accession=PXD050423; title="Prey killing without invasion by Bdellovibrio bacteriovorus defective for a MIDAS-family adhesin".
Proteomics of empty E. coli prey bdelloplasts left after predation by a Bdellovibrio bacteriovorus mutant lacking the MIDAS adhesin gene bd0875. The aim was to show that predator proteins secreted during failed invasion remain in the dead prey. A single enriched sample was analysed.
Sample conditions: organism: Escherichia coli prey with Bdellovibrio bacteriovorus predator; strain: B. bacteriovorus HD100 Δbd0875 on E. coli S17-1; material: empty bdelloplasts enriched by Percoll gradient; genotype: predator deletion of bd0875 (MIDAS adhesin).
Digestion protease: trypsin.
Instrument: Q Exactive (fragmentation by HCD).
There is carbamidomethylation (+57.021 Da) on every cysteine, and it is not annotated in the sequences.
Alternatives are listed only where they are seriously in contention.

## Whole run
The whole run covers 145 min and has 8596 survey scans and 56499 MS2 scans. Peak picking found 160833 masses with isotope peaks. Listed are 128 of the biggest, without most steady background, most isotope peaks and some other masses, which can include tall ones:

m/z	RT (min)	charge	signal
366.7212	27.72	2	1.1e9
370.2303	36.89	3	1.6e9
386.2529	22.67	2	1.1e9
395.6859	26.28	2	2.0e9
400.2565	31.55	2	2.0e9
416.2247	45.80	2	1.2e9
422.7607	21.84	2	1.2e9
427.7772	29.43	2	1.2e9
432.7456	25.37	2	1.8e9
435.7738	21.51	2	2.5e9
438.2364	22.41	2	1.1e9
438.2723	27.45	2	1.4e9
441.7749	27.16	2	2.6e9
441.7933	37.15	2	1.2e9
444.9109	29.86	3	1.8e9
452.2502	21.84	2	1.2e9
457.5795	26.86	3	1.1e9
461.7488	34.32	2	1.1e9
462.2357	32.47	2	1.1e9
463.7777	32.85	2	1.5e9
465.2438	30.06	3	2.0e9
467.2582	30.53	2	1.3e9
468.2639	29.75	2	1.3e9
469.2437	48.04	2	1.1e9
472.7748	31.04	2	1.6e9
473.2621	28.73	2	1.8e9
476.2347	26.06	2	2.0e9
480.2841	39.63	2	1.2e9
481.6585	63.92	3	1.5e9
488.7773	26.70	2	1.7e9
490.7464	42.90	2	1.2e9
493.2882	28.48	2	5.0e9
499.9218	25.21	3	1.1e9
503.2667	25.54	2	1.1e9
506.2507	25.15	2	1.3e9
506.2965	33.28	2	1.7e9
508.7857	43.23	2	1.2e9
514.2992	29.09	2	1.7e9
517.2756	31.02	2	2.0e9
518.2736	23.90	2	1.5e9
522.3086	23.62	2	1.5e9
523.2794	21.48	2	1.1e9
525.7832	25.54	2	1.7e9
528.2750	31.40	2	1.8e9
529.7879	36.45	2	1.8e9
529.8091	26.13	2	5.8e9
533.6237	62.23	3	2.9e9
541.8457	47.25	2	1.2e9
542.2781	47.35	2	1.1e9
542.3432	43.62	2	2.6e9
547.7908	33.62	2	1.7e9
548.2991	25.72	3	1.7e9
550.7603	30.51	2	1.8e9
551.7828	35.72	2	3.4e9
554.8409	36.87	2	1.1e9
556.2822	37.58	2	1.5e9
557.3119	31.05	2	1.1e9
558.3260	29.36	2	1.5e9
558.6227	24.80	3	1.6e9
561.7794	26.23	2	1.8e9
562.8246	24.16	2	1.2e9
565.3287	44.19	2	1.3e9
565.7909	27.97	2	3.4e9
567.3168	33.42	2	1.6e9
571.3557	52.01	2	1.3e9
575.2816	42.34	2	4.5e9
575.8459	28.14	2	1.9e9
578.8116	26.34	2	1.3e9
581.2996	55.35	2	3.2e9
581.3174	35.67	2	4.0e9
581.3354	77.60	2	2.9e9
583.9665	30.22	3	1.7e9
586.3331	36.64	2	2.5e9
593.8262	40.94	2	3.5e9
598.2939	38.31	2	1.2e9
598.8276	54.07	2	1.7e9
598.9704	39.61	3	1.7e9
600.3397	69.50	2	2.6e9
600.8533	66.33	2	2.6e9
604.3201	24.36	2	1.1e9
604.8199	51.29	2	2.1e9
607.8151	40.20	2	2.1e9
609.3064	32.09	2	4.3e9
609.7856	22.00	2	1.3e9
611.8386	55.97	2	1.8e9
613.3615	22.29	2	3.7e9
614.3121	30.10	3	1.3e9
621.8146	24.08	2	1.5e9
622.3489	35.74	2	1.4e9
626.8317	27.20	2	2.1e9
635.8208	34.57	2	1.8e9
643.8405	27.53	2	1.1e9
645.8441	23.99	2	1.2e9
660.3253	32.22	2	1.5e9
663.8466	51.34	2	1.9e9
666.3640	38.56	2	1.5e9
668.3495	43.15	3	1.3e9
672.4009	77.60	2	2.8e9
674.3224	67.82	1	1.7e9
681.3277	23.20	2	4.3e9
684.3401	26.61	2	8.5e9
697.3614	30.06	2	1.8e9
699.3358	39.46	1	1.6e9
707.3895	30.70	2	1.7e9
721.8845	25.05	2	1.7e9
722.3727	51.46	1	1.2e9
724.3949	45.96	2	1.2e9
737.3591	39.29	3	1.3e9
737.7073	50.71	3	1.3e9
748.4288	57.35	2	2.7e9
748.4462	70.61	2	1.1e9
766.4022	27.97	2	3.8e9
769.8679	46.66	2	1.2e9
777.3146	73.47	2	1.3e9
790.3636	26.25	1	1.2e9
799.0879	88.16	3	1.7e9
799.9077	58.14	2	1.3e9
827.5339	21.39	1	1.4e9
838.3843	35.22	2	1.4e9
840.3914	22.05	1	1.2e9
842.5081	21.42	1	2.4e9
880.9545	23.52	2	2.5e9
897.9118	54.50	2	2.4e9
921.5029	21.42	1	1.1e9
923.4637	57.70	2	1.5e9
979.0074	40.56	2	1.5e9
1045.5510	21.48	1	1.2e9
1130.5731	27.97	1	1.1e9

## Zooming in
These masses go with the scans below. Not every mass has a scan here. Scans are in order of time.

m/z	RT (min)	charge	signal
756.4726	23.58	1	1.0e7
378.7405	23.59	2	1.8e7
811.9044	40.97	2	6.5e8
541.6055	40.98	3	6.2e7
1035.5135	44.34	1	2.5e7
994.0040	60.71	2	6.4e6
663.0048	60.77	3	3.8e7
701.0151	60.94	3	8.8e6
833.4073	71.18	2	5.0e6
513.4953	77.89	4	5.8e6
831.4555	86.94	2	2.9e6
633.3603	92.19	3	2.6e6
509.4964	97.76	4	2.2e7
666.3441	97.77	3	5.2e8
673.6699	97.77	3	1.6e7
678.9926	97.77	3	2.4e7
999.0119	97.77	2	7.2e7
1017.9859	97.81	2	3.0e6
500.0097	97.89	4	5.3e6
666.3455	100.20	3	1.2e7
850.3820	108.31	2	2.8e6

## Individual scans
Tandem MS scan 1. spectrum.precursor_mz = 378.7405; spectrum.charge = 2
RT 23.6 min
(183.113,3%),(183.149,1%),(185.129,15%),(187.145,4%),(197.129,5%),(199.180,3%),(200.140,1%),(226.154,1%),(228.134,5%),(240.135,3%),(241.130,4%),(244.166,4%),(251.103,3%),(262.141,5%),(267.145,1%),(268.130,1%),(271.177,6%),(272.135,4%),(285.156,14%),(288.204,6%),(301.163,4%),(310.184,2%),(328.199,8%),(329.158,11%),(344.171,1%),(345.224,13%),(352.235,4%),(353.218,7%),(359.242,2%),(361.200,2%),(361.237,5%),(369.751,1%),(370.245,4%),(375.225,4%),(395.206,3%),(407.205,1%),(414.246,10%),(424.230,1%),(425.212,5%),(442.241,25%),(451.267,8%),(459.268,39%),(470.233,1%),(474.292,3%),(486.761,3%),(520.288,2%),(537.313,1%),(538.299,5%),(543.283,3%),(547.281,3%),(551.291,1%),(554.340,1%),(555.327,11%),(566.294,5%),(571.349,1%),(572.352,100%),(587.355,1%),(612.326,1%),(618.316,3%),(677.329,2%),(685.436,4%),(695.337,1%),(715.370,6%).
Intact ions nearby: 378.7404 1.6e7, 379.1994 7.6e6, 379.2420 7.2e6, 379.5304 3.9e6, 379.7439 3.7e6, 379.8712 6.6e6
Candidate peptides: {"AILNGLR": "99%"}
Matched peaks:
- 185.13: b2
- 200.14: int LN-CO
- 228.13: int LN
- 271.18: y2-NH3
- 285.16: int LNG
- 288.20: y2
- 328.20: y3-NH3
- 345.22: y3
- 442.24: y4-NH3
- 451.27: b5-H2O
- 459.27: y4
- 555.33: y5-NH3
- 572.35: y5
- 685.44: y6

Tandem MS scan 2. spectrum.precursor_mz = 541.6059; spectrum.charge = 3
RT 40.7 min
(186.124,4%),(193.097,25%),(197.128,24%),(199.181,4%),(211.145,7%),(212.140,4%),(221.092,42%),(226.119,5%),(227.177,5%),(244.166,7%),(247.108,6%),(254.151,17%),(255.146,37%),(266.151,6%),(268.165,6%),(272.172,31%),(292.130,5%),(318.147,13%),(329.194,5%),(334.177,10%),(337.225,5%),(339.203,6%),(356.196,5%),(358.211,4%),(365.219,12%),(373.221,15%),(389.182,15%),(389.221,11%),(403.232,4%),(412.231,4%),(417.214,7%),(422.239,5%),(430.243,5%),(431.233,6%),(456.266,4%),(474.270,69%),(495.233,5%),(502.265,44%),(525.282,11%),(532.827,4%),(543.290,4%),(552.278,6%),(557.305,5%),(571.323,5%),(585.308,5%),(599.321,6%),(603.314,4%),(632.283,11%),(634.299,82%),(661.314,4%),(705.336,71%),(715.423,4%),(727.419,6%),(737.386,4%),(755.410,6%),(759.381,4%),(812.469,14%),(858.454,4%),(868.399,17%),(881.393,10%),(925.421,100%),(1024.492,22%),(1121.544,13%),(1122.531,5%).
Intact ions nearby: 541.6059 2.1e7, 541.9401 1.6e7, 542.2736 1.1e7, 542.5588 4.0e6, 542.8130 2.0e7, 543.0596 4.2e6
Candidate peptides: {"YGLPAPVGYACTTPR": "99%"}
Matched peaks:
- 193.10: a2
- 197.13: int PV
- 211.15: int LP
- 221.09: b2
- 254.15: int PVG
- 255.15: y2-NH3
- 266.15: int PAP
- 268.17: int GLP
- 272.17: y2
- 292.13: int GYA
- 334.18: b3
- 339.20: int GLPA
- 356.20: y3-NH3
- 365.22: int PAPV
- 373.22: y3
- 403.23: a4
- 417.21: int PVGY
- 422.24: int PAPVG
- 431.23: b4
- 474.27: y4
- 502.27: b5
- 571.32: a6
- 585.31: int PAPVGY
- 599.32: b6
- 634.30: y5
- 705.34: y6
- 727.42: a8
- 755.41: b8
- 868.40: y7
- 925.42: y8
- 1024.49: y9
- 1121.54: y10

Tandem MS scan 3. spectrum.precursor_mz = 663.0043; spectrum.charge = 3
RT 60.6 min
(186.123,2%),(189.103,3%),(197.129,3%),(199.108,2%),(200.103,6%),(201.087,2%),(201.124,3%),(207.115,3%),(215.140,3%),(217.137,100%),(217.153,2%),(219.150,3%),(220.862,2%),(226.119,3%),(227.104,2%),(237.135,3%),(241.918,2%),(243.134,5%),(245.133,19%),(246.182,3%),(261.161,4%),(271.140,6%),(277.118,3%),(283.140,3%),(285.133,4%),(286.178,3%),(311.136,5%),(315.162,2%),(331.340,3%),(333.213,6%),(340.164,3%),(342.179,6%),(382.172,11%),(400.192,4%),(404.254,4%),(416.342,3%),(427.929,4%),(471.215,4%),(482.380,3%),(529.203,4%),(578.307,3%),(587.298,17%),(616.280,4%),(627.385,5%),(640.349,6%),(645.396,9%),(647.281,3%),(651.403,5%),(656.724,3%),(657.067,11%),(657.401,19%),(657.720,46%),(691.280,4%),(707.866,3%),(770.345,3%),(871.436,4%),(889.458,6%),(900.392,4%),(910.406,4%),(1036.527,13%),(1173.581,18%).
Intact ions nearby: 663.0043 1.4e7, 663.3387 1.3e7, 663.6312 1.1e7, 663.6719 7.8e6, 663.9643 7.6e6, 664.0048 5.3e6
Candidate peptides: {"MIEAGAAAVHFEDQLASVK": "99%"}
Matched peaks:
- 200.10: int AGA
- 201.09: int EA
- 215.14: int IE-CO
- 217.14: a2
- 237.14: int VH
- 243.13: int IE
- 245.13: b2
- 246.18: y2
- 271.14: int AGAA
- 277.12: int FE
- 285.13: int HF
- 333.21: y3
- 404.25: y4
- 529.20: int HFED
- 587.30: y10²⁺
- 627.39: y6-H2O
- 645.40: y6
- 707.87: y13²⁺
- 871.44: y8-H2O
- 889.46: y8
- 1036.53: y9
- 1173.58: y10

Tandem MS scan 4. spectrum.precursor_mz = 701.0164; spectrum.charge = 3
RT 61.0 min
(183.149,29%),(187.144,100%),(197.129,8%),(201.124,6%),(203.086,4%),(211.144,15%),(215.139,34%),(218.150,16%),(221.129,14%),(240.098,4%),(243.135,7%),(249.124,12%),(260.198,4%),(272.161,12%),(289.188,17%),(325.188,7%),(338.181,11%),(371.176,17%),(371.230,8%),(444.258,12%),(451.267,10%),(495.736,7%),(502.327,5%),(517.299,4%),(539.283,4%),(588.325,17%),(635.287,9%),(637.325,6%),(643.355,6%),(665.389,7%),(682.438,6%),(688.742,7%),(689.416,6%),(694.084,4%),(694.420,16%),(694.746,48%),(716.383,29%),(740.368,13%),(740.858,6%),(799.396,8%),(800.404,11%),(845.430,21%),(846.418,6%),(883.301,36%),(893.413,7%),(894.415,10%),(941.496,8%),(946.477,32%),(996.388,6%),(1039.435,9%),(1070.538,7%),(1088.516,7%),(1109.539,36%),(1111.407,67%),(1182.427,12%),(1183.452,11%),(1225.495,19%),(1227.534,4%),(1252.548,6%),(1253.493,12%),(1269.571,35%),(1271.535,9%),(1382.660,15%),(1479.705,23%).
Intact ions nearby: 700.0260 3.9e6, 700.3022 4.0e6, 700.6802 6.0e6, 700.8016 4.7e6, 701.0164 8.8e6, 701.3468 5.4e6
Candidate peptides: {"TLFTGTPLCYTEGAHLYR at M+1": "99%"}
Matched peaks:
- 183.15: int PL-CO
- 187.14: a2
- 197.13: b2-H2O
- 211.14: int PL
- 215.14: b2
- 221.13: int FT-CO
- 249.12: int FT
- 338.18: y2
- 371.18: int PLC
- 451.27: y3
- 588.33: y4
- 635.29: y10²⁺
- 716.38: y6
- 845.43: y7
- 946.48: y8
- 1109.54: y9
- 1252.55: y10-NH3
- 1269.57: y10
- 1382.66: y11
- 1479.71: y12

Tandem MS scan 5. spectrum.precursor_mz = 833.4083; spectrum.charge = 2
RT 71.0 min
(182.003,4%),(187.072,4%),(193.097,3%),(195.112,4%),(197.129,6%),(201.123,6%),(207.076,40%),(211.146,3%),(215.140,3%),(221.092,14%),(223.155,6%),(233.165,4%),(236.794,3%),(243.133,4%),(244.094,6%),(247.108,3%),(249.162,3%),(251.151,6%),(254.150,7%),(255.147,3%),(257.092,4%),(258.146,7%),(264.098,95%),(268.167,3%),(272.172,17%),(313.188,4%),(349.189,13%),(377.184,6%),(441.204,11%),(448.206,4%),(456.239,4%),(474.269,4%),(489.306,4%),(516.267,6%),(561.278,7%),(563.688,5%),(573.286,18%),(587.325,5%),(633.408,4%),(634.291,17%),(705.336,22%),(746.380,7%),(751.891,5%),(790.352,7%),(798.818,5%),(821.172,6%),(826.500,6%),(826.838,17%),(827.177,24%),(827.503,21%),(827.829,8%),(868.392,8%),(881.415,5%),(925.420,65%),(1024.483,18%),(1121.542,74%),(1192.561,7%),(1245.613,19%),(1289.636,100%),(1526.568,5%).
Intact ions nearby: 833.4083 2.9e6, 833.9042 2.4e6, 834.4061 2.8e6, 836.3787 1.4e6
Compared with scan 2, this peptide measures about 43.01 Da heavier. The peaks in common include that scan's y2, y4, y5, y6, y7, y8, y9 and y10. Moved by the same mass: scan 2's b2 to 264.10, b3 to 377.18.
Candidate peptides: {"[Carbamyl]-YGLPAPVGYACTTPR": "90%"}
Matched peaks:
- 193.10: int GY-CO
- 197.13: int PV
- 207.08: b1
- 211.15: int LP
- 221.09: int GY
- 254.15: int PVG
- 255.15: y2-NH3
- 264.10: b2
- 268.17: int GLP
- 272.17: y2
- 349.19: a3
- 377.18: b3
- 474.27: y4
- 561.28: y10²⁺
- 634.29: y5
- 705.34: y6
- 868.39: y7
- 925.42: y8
- 1024.48: y9
- 1121.54: y10
- 1192.56: b11
- 1289.64: y12

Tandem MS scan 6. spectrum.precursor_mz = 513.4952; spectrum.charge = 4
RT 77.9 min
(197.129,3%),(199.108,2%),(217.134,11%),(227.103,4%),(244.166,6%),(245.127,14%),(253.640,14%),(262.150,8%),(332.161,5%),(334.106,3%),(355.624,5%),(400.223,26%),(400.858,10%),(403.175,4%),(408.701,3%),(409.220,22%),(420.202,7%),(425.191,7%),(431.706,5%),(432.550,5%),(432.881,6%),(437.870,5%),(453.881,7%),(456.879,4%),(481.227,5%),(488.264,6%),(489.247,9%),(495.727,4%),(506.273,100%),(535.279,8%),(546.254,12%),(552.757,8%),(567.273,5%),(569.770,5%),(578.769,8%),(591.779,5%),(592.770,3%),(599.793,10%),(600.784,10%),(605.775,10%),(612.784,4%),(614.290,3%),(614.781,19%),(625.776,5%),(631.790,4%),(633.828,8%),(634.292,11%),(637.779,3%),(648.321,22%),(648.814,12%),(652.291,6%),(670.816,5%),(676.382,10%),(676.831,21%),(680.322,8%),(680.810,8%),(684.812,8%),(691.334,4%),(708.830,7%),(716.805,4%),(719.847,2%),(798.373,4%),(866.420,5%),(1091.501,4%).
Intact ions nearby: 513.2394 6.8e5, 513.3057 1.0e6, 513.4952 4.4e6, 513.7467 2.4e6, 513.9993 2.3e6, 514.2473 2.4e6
Candidate peptides: {"TGPEAILELEHM[Oxidation]GLPFSR plus a calcium ion in place of two protons (+37.947 Da), site not determined": "40%"}
Matched peaks:
- 245.13: y2-NH3
- 253.64: y4²⁺
- 262.15: y2
- 332.16: int PFS
- 409.22: y3
- 488.26: y4-H2O
- 489.25: y4-NH3
- 506.27: y4
- 605.78: b11-H2O²⁺
- 614.78: b11²⁺
- 676.38: y6
- 716.81: b13²⁺
- 798.37: y13²⁺
- 1091.50: b10

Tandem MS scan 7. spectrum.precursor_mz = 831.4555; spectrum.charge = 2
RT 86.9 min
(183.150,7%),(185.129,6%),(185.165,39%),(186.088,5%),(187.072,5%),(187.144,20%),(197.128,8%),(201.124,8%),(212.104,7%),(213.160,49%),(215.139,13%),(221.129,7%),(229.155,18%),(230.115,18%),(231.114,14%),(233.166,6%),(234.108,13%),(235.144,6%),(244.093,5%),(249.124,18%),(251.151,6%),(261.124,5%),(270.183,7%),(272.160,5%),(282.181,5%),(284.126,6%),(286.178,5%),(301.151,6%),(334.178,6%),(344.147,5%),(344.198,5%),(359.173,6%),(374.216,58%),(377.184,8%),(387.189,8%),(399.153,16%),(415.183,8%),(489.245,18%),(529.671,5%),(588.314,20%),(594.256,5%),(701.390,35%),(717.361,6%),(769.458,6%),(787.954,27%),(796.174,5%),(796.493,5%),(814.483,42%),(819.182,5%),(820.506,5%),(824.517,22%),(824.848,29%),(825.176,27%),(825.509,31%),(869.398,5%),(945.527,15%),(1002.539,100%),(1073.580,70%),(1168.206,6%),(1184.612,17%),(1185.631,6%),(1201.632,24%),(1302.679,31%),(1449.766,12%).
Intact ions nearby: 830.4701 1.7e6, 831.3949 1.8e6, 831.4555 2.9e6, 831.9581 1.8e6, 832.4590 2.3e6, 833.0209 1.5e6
Candidate peptides: {"VLFTQAGMLLVDQAR": "99%"}
Matched peaks:
- 185.17: a2
- 212.10: int TQ-H2O
- 213.16: b2
- 221.13: int FT-CO
- 230.12: int TQ
- 231.11: int FT-H2O
- 244.09: int DQ
- 249.12: int FT
- 301.15: int TQA
- 359.17: int FTQ-H2O
- 374.22: y3
- 377.18: int FTQ
- 489.25: y4
- 588.31: y5
- 701.39: y6
- 814.48: y7
- 945.53: y8
- 1002.54: y9
- 1073.58: y10
- 1184.61: y11-NH3
- 1201.63: y11
- 1302.68: y12
- 1449.77: y13

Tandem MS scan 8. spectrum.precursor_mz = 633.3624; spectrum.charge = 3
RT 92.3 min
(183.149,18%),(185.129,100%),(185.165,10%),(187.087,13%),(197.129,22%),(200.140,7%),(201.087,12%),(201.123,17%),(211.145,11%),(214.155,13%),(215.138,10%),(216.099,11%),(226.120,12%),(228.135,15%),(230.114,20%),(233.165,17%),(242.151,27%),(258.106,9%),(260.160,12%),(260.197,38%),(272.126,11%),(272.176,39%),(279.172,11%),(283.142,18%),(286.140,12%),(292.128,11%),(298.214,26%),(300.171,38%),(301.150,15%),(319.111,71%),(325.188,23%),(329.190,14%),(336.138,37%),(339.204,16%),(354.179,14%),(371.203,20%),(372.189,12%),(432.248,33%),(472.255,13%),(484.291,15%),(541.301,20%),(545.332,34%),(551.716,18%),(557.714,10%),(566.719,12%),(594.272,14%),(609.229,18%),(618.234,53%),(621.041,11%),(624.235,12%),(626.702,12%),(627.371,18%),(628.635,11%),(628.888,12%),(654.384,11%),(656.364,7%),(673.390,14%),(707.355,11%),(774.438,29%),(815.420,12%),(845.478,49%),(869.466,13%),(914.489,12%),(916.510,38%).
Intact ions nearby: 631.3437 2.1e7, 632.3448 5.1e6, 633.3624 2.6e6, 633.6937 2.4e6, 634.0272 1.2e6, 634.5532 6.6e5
Candidate peptides: {"LAVGEALTNIAATQIGDIK": "90%"}
Matched peaks:
- 185.13: b2
- 228.14: int AVG
- 260.20: y2
- 283.14: int ATQ-H2O
- 286.14: int VGE
- 301.15: int ATQ
- 372.19: int AATQ
- 432.25: y4
- 541.30: b6
- 545.33: y5
- 654.38: b7
- 656.36: y6-NH3
- 673.39: y6
- 774.44: y7
- 845.48: y8
- 869.47: b9
- 916.51: y9

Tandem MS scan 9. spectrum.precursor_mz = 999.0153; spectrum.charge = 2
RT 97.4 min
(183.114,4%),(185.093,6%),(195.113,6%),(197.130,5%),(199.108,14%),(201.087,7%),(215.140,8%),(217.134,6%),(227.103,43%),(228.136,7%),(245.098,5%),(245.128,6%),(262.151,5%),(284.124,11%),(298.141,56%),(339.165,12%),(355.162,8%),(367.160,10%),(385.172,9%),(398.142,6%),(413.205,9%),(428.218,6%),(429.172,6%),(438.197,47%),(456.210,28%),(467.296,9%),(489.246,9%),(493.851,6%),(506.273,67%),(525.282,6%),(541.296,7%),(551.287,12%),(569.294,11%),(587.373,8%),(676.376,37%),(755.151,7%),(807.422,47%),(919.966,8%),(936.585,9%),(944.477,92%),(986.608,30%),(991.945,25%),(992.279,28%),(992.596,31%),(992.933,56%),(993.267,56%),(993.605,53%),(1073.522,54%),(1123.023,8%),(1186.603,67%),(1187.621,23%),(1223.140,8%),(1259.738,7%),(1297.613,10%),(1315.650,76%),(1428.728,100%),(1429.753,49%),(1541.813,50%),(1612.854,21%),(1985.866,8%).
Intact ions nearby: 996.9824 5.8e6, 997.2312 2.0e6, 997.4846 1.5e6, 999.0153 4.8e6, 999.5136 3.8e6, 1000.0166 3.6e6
Candidate peptides: {"TGPEAILELEHMGLPFSR": "99%"}
Matched peaks:
- 199.11: int PE-CO
- 201.09: int EA
- 227.10: int PE
- 228.14: a3
- 245.13: y2-NH3
- 262.15: y2
- 284.12: int GPE
- 298.14: int PEA
- 355.16: int GPEA
- 367.16: b4-H2O
- 385.17: b4
- 428.22: a5
- 438.20: b5-H2O
- 456.21: b5
- 489.25: y4-NH3
- 506.27: y4
- 541.30: a6
- 551.29: b6-H2O
- 569.29: b6
- 676.38: y6
- 807.42: y7
- 944.48: y8
- 1073.52: y9
- 1186.60: y10
- 1315.65: y11
- 1428.73: y12
- 1541.81: y13
- 1612.85: y14

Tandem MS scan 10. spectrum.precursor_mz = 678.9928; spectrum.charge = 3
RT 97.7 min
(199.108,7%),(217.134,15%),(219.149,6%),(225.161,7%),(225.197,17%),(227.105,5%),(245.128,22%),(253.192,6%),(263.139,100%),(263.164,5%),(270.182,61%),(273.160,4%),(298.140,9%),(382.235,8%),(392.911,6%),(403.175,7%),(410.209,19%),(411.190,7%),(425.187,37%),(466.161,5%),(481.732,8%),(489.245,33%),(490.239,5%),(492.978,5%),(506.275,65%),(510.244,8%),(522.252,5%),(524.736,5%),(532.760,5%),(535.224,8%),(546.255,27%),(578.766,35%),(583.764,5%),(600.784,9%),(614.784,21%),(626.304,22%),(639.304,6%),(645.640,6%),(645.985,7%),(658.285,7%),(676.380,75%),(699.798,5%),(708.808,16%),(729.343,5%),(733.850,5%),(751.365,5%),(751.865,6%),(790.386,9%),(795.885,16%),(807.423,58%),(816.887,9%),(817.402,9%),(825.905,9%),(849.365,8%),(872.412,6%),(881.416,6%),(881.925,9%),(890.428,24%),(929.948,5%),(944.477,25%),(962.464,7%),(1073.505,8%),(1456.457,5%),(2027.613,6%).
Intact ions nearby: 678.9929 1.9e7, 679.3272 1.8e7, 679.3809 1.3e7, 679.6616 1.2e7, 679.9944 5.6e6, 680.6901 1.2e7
Relative to scan 9, the neutral mass is about 37.94 Da heavier. Shared peaks include scan 9's y4, y6, y7, y8 and y9.
Candidate peptides: {"TGPEAILELEHMGLPFSR with a calcium ion in place of two protons (+37.947 Da) (unlocalised)": "90%"}
Matched peaks:
- 199.11: int PE-CO
- 227.11: int PE
- 245.13: y2-NH3
- 298.14: int PEA
- 489.25: y4-NH3
- 506.28: y4
- 614.78: b11²⁺
- 626.30: y16³⁺
- 676.38: y6
- 699.80: b13-H2O²⁺
- 708.81: b13²⁺
- 733.85: y12²⁺
- 790.39: y13²⁺
- 807.42: y7
- 816.89: y14-H2O²⁺
- 817.40: y14-NH3²⁺
- 825.91: y14²⁺
- 849.37: b8
- 881.42: y15-H2O²⁺
- 881.93: y15-NH3²⁺
- 890.43: y15²⁺
- 929.95: y16-H2O²⁺
- 944.48: y8
- 962.46: b9
- 1073.51: y9

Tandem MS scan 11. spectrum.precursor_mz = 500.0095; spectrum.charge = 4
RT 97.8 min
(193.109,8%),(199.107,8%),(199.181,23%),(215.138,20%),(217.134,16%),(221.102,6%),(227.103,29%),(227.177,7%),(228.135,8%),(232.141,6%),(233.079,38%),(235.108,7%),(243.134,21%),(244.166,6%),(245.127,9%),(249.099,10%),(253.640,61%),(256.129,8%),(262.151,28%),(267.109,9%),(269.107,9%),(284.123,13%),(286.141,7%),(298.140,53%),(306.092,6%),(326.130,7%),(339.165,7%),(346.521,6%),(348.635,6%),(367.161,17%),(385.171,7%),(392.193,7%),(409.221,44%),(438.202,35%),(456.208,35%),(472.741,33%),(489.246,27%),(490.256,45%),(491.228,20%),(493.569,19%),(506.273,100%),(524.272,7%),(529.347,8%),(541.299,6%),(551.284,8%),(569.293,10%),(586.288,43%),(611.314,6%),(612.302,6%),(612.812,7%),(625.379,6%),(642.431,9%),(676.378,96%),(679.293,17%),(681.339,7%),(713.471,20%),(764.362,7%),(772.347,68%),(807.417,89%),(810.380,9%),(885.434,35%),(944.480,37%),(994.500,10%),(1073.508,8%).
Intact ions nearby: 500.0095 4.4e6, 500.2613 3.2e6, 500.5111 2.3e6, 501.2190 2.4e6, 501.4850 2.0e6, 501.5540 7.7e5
Same neutral mass as scan 9, at another charge and at about the same time. Shared peaks include that scan's b4, b5, b6, y2, y4, y6, y7 and y8.
Candidate peptides: {"TGPEAILELEHMGLPFSR": "99%"}
Matched peaks:
- 199.11: int PE-CO
- 199.18: int IL-CO
- 215.14: int LE-CO
- 227.10: int PE
- 227.18: int IL
- 228.14: a3
- 235.11: int FS
- 243.13: int LE
- 245.13: y2-NH3
- 249.10: int EH-H2O
- 253.64: y4²⁺
- 256.13: b3
- 262.15: y2
- 267.11: int EH
- 269.11: int HM
- 284.12: int GPE
- 298.14: int PEA
- 326.13: int HMG
- 367.16: b4-H2O
- 385.17: b4
- 392.19: y3-NH3
- 409.22: y3
- 438.20: b5-H2O
- 456.21: b5
- 472.74: y8²⁺
- 489.25: y4-NH3
- 506.27: y4
- 541.30: a6
- 551.28: b6-H2O
- 569.29: b6
- 676.38: y6
- 807.42: y7
- 944.48: y8

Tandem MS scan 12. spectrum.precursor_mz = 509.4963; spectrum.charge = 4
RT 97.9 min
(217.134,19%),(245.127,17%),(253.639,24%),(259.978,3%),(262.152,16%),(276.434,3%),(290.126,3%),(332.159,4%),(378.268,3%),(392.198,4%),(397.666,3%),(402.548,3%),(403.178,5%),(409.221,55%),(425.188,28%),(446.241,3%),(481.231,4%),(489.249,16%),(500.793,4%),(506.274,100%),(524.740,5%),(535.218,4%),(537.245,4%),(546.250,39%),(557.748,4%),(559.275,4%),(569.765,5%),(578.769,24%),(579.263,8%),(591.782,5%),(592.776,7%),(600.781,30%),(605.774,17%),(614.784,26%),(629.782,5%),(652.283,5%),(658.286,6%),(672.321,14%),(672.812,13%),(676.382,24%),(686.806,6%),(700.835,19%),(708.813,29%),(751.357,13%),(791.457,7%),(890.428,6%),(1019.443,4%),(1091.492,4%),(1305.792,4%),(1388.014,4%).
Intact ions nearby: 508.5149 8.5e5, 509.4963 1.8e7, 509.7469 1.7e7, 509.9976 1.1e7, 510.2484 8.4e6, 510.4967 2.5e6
Candidate peptides: {"TGPEAILELEHMGLPFSR with a calcium ion in place of two protons (+37.947 Da); the site is not settled": "40%"}
Matched peaks:
- 245.13: y2-NH3
- 253.64: y4²⁺
- 262.15: y2
- 392.20: y3-NH3
- 409.22: y3
- 489.25: y4-NH3
- 506.27: y4
- 605.77: b11-H2O²⁺
- 614.78: b11²⁺
- 676.38: y6
- 708.81: b13²⁺
- 890.43: y15²⁺
- 1091.49: b10

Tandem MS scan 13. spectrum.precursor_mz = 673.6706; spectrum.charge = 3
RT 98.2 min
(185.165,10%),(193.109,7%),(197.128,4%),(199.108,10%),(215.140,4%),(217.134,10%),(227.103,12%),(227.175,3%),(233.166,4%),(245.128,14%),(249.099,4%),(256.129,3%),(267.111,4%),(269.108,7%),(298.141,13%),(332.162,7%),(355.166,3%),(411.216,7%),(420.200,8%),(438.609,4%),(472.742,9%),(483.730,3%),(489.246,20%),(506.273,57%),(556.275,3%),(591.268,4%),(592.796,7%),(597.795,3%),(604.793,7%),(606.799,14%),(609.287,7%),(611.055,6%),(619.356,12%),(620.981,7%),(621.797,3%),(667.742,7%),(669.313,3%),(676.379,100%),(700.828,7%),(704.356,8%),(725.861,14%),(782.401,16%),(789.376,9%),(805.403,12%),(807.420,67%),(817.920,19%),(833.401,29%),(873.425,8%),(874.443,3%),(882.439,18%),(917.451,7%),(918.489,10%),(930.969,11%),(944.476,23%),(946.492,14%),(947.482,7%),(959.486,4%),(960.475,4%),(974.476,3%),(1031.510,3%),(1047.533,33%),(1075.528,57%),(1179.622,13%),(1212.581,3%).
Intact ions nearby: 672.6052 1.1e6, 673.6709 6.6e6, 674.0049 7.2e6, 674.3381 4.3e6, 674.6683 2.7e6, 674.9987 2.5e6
Compared with scan 9, the neutral mass is about 21.97 Da heavier. Recurring here: scan 9's y4, y6, y7 and y8.
Candidate peptides: {"TGPEAILELEHMGLPFSR, carrying a sodium ion in place of a proton (+21.982 Da) at an undetermined site": "90%"}
Matched peaks:
- 199.11: int PE-CO
- 227.10: int PE
- 227.18: int IL
- 245.13: y2-NH3
- 249.10: int EH-H2O
- 256.13: b3
- 267.11: int EH
- 269.11: int HM
- 298.14: int PEA
- 332.16: int PFS
- 472.74: y8²⁺
- 489.25: y4-NH3
- 506.27: y4
- 597.80: b11-H2O²⁺
- 606.80: b11²⁺
- 619.36: y5
- 620.98: y16³⁺
- 669.31: y11²⁺
- 676.38: y6
- 700.83: b13²⁺
- 725.86: y12²⁺
- 782.40: y13²⁺
- 805.40: a8
- 807.42: y7
- 817.92: y14²⁺
- 833.40: b8
- 882.44: y15²⁺
- 918.49: a9
- 930.97: y16²⁺
- 944.48: y8
- 946.49: b9
- 959.49: y17²⁺
- 1047.53: a10
- 1075.53: b10
- 1212.58: b11

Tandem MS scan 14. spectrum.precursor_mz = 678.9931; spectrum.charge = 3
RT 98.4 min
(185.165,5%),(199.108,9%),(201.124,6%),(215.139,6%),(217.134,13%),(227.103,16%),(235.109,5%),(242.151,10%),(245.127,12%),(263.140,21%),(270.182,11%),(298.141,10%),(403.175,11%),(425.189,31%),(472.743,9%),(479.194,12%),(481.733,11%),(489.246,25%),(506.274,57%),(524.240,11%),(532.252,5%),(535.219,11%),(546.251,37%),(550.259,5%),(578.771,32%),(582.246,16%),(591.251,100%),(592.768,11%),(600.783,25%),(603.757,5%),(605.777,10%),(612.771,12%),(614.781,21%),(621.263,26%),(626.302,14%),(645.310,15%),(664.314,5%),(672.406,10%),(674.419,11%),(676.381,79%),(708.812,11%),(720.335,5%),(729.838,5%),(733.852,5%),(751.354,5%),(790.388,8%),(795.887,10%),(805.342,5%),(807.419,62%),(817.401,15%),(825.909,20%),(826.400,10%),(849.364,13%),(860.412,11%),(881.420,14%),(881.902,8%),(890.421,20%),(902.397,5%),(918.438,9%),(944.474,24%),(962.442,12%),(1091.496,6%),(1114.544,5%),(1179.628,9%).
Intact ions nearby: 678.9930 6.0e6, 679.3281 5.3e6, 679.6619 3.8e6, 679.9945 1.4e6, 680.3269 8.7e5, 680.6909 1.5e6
Same precursor as scan 10. The peaks in common include that scan's y6, y7, y8, y12²⁺, y13²⁺, y14²⁺, y15²⁺ and y16³⁺.
Candidate peptides: {"TGPEAILELEHMGLPFSR with a calcium ion in place of two protons (+37.947 Da) (unlocalised)": "90%"}
Matched peaks:
- 199.11: int PE-CO
- 227.10: int PE
- 235.11: int FS
- 245.13: y2-NH3
- 298.14: int PEA
- 472.74: y8²⁺
- 489.25: y4-NH3
- 506.27: y4
- 605.78: b11-H2O²⁺
- 614.78: b11²⁺
- 626.30: y16³⁺
- 645.31: y17³⁺
- 676.38: y6
- 708.81: b13²⁺
- 733.85: y12²⁺
- 790.39: y13²⁺
- 807.42: y7
- 817.40: y14-NH3²⁺
- 825.91: y14²⁺
- 849.36: b8
- 881.42: y15-H2O²⁺
- 881.90: y15-NH3²⁺
- 890.42: y15²⁺
- 944.47: y8
- 962.44: b9
- 1091.50: b10

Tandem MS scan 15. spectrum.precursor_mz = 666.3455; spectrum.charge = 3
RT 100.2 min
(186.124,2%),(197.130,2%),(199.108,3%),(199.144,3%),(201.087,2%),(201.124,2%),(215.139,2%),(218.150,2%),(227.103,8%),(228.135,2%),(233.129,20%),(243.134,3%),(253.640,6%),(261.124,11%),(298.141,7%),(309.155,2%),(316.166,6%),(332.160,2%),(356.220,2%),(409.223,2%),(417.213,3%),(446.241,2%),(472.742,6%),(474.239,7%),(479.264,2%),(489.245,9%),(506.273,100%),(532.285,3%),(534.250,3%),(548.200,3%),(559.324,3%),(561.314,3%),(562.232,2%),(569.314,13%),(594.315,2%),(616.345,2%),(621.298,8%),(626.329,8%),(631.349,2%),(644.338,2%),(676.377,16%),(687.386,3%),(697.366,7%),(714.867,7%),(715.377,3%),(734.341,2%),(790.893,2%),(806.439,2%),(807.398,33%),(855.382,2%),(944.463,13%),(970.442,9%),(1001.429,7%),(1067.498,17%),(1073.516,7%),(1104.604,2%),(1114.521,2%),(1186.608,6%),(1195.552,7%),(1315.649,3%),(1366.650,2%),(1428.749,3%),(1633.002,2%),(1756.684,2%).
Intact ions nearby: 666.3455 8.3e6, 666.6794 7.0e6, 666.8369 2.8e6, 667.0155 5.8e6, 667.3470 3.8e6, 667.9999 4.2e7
The same neutral mass as scan 9, in a different charge state, but 3 min later. Recurring here: that scan's y4, y6, y8, y9, y10, y11 and y12.
Candidate peptides: {"TGPEAILELEHMGLPFSR": "90%"}
Matched peaks:
- 199.11: int PE-CO
- 201.09: int EA
- 215.14: int LE-CO
- 227.10: int PE
- 228.14: a3
- 243.13: int LE
- 253.64: y4²⁺
- 298.14: int PEA
- 332.16: int PFS
- 356.22: int ILE
- 409.22: y3
- 472.74: y8²⁺
- 489.25: y4-NH3
- 506.27: y4
- 676.38: y6
- 714.87: y12²⁺
- 944.46: y8
- 1073.52: y9
- 1186.61: y10
- 1315.65: y11
- 1428.75: y12

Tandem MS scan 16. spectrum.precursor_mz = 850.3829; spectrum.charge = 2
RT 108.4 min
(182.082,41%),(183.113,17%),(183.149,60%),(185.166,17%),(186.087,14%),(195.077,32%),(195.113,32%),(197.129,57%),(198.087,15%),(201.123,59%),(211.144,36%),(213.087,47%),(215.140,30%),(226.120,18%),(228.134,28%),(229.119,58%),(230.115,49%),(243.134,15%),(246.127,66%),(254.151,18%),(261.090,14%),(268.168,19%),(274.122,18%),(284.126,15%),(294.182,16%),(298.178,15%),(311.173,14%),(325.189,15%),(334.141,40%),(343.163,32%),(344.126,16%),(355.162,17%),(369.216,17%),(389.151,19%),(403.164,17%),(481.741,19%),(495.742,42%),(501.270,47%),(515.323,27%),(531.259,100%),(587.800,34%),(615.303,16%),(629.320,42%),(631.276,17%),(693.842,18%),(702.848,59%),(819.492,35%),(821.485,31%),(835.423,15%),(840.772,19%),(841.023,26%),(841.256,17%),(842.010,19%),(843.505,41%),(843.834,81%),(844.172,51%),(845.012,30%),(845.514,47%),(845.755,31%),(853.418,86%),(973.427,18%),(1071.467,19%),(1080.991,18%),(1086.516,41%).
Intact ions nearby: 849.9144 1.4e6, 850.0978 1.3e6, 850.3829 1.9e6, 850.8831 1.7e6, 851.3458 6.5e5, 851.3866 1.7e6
Candidate peptides: {"VECLELDNLMETAY": "85%"}
Matched peaks:
- 182.08: y1
- 201.12: a2
- 229.12: b2
- 389.15: b3
- 631.28: b5
- 973.43: b8
- 1086.52: b9

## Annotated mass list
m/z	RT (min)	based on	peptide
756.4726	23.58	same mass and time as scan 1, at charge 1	AILNGLR
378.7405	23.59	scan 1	AILNGLR
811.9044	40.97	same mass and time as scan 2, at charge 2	YGLPAPVGYACTTPR
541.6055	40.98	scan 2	YGLPAPVGYACTTPR
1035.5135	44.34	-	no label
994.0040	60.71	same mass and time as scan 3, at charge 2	MIEAGAAAVHFEDQLASVK
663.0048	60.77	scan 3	MIEAGAAAVHFEDQLASVK
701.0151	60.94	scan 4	TLFTGTPLCYTEGAHLYR at M+1
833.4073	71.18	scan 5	[Carbamyl]-YGLPAPVGYACTTPR
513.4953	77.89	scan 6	TGPEAILELEHM[Oxidation]GLPFSR and a calcium ion in place of two protons (+37.947 Da), position not fixed by the fragments (only a guess)
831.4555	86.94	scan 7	VLFTQAGMLLVDQAR
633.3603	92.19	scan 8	LAVGEALTNIAATQIGDIK
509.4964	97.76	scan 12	TGPEAILELEHMGLPFSR and a calcium ion in place of two protons (+37.947 Da), position not fixed by the fragments (only a guess)
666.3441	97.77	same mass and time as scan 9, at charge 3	TGPEAILELEHMGLPFSR
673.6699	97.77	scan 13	TGPEAILELEHMGLPFSR and a sodium ion in place of a proton (+21.982 Da), position not fixed by the fragments
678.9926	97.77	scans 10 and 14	TGPEAILELEHMGLPFSR and a calcium ion in place of two protons (+37.947 Da), position not fixed by the fragments
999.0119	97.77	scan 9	TGPEAILELEHMGLPFSR
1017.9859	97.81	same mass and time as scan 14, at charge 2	TGPEAILELEHMGLPFSR + a calcium ion in place of two protons (+37.947 Da) (site open)
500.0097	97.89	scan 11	TGPEAILELEHMGLPFSR
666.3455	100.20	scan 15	TGPEAILELEHMGLPFSR
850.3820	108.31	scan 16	VECLELDNLMETAY